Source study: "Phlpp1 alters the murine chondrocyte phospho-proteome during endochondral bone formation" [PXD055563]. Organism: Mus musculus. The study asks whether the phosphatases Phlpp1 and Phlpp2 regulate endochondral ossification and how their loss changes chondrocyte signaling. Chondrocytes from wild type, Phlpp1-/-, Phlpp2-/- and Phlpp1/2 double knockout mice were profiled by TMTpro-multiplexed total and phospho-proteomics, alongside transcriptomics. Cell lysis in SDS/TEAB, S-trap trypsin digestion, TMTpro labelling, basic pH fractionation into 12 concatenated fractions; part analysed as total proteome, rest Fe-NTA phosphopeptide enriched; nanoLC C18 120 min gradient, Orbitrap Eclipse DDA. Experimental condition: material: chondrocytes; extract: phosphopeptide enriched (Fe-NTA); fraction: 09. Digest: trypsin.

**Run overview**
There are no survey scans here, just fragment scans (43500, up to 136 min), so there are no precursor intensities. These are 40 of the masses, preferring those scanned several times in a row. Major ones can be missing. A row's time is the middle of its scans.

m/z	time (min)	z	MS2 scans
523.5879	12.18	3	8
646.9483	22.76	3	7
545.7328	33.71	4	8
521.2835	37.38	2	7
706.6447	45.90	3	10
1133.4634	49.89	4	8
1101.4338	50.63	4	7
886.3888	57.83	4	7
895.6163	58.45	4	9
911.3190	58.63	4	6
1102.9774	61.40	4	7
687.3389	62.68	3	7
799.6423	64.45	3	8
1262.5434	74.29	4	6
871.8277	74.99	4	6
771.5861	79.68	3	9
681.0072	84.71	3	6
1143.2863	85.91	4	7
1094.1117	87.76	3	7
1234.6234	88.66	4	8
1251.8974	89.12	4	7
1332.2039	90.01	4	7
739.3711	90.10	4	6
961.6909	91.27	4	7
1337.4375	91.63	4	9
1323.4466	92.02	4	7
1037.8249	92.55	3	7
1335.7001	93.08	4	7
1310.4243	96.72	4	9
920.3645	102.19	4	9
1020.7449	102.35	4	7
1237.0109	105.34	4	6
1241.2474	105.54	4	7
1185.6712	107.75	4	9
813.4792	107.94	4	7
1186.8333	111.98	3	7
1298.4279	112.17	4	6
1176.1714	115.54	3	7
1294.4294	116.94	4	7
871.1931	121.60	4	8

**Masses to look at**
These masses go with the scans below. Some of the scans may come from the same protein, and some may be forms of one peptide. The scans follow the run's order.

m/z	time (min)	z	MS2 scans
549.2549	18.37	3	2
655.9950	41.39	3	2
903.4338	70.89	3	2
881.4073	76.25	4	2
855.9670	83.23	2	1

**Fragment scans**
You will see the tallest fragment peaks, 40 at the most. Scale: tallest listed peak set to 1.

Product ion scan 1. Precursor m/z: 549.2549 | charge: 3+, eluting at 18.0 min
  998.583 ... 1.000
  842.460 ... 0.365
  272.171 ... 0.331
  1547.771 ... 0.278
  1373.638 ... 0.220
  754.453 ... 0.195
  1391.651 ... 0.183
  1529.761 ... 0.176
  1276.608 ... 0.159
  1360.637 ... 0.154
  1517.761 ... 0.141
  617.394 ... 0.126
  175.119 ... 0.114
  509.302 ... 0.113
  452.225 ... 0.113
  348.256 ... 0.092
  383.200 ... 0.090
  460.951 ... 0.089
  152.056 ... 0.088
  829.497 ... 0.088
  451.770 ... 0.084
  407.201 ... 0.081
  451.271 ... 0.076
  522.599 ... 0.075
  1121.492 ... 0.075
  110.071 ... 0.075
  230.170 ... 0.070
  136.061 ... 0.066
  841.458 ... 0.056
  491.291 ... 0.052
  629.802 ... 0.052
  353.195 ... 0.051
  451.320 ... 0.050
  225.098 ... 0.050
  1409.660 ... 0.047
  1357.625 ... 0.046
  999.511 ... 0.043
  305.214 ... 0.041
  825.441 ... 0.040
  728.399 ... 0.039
Best match: (+304.21)-ERDAEQSSS(+79.97)PR, 60%; else (+304.21)-ERDAEQSS(+79.97)SPR, 15%; else (+304.21)-ERDAEQS(+79.97)SSPR, 15%
Marked peaks for the first candidate: 175.119 y1, 272.171 y2, 353.195 b3^2, 1276.608 b9-H3PO4, 1373.638 b10-H3PO4, 305.214 whole tag

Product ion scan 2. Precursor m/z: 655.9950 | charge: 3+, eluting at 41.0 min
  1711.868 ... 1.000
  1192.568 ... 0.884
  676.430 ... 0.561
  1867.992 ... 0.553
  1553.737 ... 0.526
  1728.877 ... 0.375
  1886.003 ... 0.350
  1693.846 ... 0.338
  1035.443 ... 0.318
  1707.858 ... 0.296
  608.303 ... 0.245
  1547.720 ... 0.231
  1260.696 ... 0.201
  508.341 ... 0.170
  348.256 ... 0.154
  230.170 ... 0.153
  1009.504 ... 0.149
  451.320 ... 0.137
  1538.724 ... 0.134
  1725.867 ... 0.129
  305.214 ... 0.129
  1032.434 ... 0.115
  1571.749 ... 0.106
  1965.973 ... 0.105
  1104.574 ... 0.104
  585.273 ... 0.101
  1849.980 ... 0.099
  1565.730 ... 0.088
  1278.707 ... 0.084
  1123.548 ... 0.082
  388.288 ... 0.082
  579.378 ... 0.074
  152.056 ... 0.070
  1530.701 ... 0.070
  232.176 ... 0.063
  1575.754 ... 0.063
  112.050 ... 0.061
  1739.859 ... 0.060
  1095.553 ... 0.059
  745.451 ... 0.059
Best match: (+304.21)-GMDGTSRNS(+79.97)PAGK(+304.21), 98%
Marked peaks: 451.320 y1, 508.341 y2, 579.378 y3, 676.430 y4, 608.303 b3, 1009.504 b7, 1123.548 b8, 745.451 y5-H3PO4, 1095.553 y7-H2O, 1260.696 y10-H3PO4, 1192.568 b9-H3PO4, 1965.973 prec, 305.214 whole tag

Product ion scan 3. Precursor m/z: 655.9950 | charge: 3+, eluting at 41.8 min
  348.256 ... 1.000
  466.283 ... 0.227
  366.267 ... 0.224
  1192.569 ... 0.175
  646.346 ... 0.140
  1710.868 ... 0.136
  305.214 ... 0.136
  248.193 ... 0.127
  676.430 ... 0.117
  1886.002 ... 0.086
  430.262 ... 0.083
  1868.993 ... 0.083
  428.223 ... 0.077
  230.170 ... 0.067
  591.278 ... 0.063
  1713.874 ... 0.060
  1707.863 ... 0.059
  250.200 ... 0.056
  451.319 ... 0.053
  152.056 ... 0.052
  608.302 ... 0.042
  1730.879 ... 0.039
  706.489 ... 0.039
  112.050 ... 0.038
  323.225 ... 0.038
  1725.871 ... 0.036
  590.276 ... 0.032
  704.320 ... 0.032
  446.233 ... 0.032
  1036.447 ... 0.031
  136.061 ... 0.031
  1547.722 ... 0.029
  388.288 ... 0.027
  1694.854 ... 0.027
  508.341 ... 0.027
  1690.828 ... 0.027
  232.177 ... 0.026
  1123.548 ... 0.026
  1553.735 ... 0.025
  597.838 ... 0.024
Same precursor as scan 2. Recurring here: scan 2's b3, b8, y1, y2 and y4.
Best match: (+304.21)-GMDGTSRNS(+79.97)PAGK(+304.21), 85%
Marked peaks: 451.319 y1, 508.341 y2, 676.430 y4, 608.302 b3, 1123.548 b8, 1192.569 b9-H3PO4, 305.214 whole tag

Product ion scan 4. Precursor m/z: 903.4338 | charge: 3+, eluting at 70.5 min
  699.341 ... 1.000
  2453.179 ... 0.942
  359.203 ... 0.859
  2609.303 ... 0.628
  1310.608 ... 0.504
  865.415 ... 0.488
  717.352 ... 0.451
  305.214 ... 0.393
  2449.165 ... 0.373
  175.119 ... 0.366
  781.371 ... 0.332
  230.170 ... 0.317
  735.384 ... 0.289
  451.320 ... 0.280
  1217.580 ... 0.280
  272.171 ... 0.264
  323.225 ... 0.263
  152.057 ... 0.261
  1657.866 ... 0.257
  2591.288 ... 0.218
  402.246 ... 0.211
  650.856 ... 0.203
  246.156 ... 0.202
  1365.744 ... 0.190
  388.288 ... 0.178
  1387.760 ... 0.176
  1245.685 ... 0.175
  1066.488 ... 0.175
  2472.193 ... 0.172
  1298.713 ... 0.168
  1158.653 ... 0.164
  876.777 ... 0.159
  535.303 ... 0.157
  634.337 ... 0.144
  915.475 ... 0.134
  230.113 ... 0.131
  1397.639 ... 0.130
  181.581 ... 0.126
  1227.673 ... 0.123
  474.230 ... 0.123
Best match: (+304.21)-TEMDK(+304.21)SPFNSPS(+79.97)PQDSPR, 95%
Marked peaks: 175.119 y1, 272.171 y2, 359.203 y3, 474.230 y4, 699.341 y6, 535.303 b2, 781.371 b4, 650.856 b6^2, 865.415 y8-H3PO4, 1066.488 y10-H3PO4, 1310.608 y12-H3PO4, 1397.639 y13-H3PO4, 915.475 y14-H3PO4^2, 305.214 whole tag

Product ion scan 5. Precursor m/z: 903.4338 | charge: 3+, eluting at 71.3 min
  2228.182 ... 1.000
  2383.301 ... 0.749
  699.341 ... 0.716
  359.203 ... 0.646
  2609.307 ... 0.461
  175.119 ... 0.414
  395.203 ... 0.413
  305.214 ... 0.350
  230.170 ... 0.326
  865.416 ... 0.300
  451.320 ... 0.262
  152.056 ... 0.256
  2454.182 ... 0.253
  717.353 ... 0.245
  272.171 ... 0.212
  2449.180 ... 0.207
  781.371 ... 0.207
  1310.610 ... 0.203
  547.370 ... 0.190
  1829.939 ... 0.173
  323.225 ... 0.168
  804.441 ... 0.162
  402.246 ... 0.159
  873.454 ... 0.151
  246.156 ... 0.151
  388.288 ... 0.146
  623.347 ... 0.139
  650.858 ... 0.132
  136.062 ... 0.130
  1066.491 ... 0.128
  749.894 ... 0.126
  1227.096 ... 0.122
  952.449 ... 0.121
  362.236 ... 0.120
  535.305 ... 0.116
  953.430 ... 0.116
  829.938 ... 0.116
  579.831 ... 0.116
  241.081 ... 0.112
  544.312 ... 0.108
The same precursor as scan 4. Recurring here: that scan's b2, b4, b6^2, y1, y2, y3 and y6.
Best match: (+304.21)-TEMDK(+304.21)SPFNSPS(+79.97)PQDSPR, 99%
Marked peaks: 175.119 y1, 272.171 y2, 359.203 y3, 699.341 y6, 535.305 b2, 781.371 b4, 650.858 b6^2, 829.938 b9^2, 873.454 b10^2, 865.416 y8-H3PO4, 952.449 y9-H3PO4, 1066.491 y10-H3PO4, 1310.610 y12-H3PO4, 1829.939 y14-H3PO4, 305.214 whole tag

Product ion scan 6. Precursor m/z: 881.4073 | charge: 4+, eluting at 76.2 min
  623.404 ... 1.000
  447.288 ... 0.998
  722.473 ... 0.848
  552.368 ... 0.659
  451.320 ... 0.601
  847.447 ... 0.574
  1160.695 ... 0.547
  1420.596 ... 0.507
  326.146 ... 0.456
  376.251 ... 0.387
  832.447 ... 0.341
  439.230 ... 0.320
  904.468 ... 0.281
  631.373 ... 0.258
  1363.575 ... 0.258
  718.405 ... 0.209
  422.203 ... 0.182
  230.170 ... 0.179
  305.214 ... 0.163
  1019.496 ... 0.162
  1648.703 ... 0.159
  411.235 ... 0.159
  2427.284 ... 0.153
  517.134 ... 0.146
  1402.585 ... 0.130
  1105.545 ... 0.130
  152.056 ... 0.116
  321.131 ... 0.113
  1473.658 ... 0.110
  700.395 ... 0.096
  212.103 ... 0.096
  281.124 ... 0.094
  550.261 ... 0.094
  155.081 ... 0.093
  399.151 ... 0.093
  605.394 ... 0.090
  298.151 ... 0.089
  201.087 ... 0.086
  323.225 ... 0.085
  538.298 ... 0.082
Best match: (+304.21)-AAPSSEGDS(+79.97)C(+57.02)DGVEATDAEEPGGNIVATK(+304.21), 99%
Marked peaks: 451.320 y1, 552.368 y2, 623.404 y3, 722.473 y4, 1160.695 y9, 376.251 b1, 447.288 b2, 631.373 b4, 718.405 b5, 847.447 b6, 904.468 b7, 1019.496 b8, 605.394 y3-H2O, 700.395 b5-H2O, 1363.575 b11-H3PO4, 1420.596 b12-H3PO4, 1648.703 b14-H3PO4, 155.081 internal PG, 201.087 internal EA, 212.103 internal PGG, 326.146 internal PGGN, 439.230 internal PGGNI, 538.298 internal PGGNIV, 305.214 whole tag

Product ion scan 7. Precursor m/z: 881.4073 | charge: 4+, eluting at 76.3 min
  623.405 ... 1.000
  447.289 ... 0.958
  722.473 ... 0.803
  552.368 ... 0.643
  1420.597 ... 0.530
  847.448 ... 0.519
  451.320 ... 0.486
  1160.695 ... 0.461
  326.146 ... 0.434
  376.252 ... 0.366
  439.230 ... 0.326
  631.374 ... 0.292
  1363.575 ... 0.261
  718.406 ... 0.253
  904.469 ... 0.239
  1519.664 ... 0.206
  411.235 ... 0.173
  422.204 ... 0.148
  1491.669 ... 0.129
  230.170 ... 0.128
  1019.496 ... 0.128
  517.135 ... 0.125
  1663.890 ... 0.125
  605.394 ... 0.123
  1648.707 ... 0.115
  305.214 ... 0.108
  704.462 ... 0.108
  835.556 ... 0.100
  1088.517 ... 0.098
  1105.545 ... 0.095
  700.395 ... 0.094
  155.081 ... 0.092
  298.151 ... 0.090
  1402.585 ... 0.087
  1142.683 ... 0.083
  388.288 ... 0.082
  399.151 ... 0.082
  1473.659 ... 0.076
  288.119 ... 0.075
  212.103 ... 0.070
The same precursor as scan 6 and at about the same time. Recurring here: scan 6's b6, b7, b8, y1, y2, y3, y4 and y9.
Best match: (+304.21)-AAPSSEGDS(+79.97)C(+57.02)DGVEATDAEEPGGNIVATK(+304.21), 99%
Marked peaks: 451.320 y1, 552.368 y2, 623.405 y3, 722.473 y4, 835.556 y5, 1160.695 y9, 376.252 b1, 447.289 b2, 631.374 b4, 718.406 b5, 847.448 b6, 904.469 b7, 1019.496 b8, 605.394 y3-H2O, 704.462 y4-H2O, 1142.683 y9-H2O, 700.395 b5-H2O, 1088.517 b9-H3PO4, 1363.575 b11-H3PO4, 1420.597 b12-H3PO4, 1519.664 b13-H3PO4, 1648.707 b14-H3PO4, 155.081 internal PG, 212.103 internal PGG, 288.119 internal ATD, 326.146 internal PGGN, 439.230 internal PGGNI, 305.214 whole tag

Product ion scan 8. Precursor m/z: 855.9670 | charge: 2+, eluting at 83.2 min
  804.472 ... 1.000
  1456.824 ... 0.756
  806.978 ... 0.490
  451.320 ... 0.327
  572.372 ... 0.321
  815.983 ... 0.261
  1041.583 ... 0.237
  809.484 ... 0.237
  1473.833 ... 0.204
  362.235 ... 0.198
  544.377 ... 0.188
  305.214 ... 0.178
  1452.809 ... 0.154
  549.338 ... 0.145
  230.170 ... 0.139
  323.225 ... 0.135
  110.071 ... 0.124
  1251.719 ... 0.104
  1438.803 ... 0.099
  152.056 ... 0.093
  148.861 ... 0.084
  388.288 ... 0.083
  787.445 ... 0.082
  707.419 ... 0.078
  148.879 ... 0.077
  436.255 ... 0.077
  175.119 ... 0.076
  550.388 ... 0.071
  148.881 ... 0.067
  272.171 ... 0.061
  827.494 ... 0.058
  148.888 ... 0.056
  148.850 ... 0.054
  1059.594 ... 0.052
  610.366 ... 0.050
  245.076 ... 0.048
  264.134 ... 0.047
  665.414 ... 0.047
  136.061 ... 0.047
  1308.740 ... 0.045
Best match: (+304.21)-GPLPAS(+79.97)PPPQLPR, 99%
Marked peaks: 175.119 y1, 272.171 y2, 610.366 y5, 707.419 y6, 804.472 y7, 362.235 b1, 572.372 b3, 787.445 y7-NH3, 1041.583 y10-H3PO4, 1251.719 y12-H3PO4, 809.484 b6-H3PO4, 544.377 a3, 806.978 prec-H3PO4^2, 436.255 internal PPQL, 305.214 whole tag

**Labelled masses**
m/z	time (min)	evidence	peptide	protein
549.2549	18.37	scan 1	(+304.21)-ERDAEQSSS(+79.97)PR (site uncertain)	Nfic
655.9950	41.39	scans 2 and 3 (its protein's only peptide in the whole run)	(+304.21)-GMDGTSRNS(+79.97)PAGK(+304.21)	Rrp15 (rests on one peptide)
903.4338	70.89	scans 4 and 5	(+304.21)-TEMDK(+304.21)SPFNSPS(+79.97)PQDSPR	Nfic
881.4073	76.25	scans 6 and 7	(+304.21)-AAPSSEGDS(+79.97)C(+57.02)DGVEATDAEEPGGNIVATK(+304.21)	Cux1
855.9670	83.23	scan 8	(+304.21)-GPLPAS(+79.97)PPPQLPR	Cux1

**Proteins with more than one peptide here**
- Scans 1, 4 and 5: 2 peptides of Nuclear factor 1 C-type (Nfic, P70255). These scans cover residues 186-196 and 328-345 of its 439 residues.
- Scans 6, 7 and 8: 2 peptides of Homeobox protein cut-like 1 (Cux1, P53564). These scans cover residues 422-434 and 1324-1352 of its 1515 residues.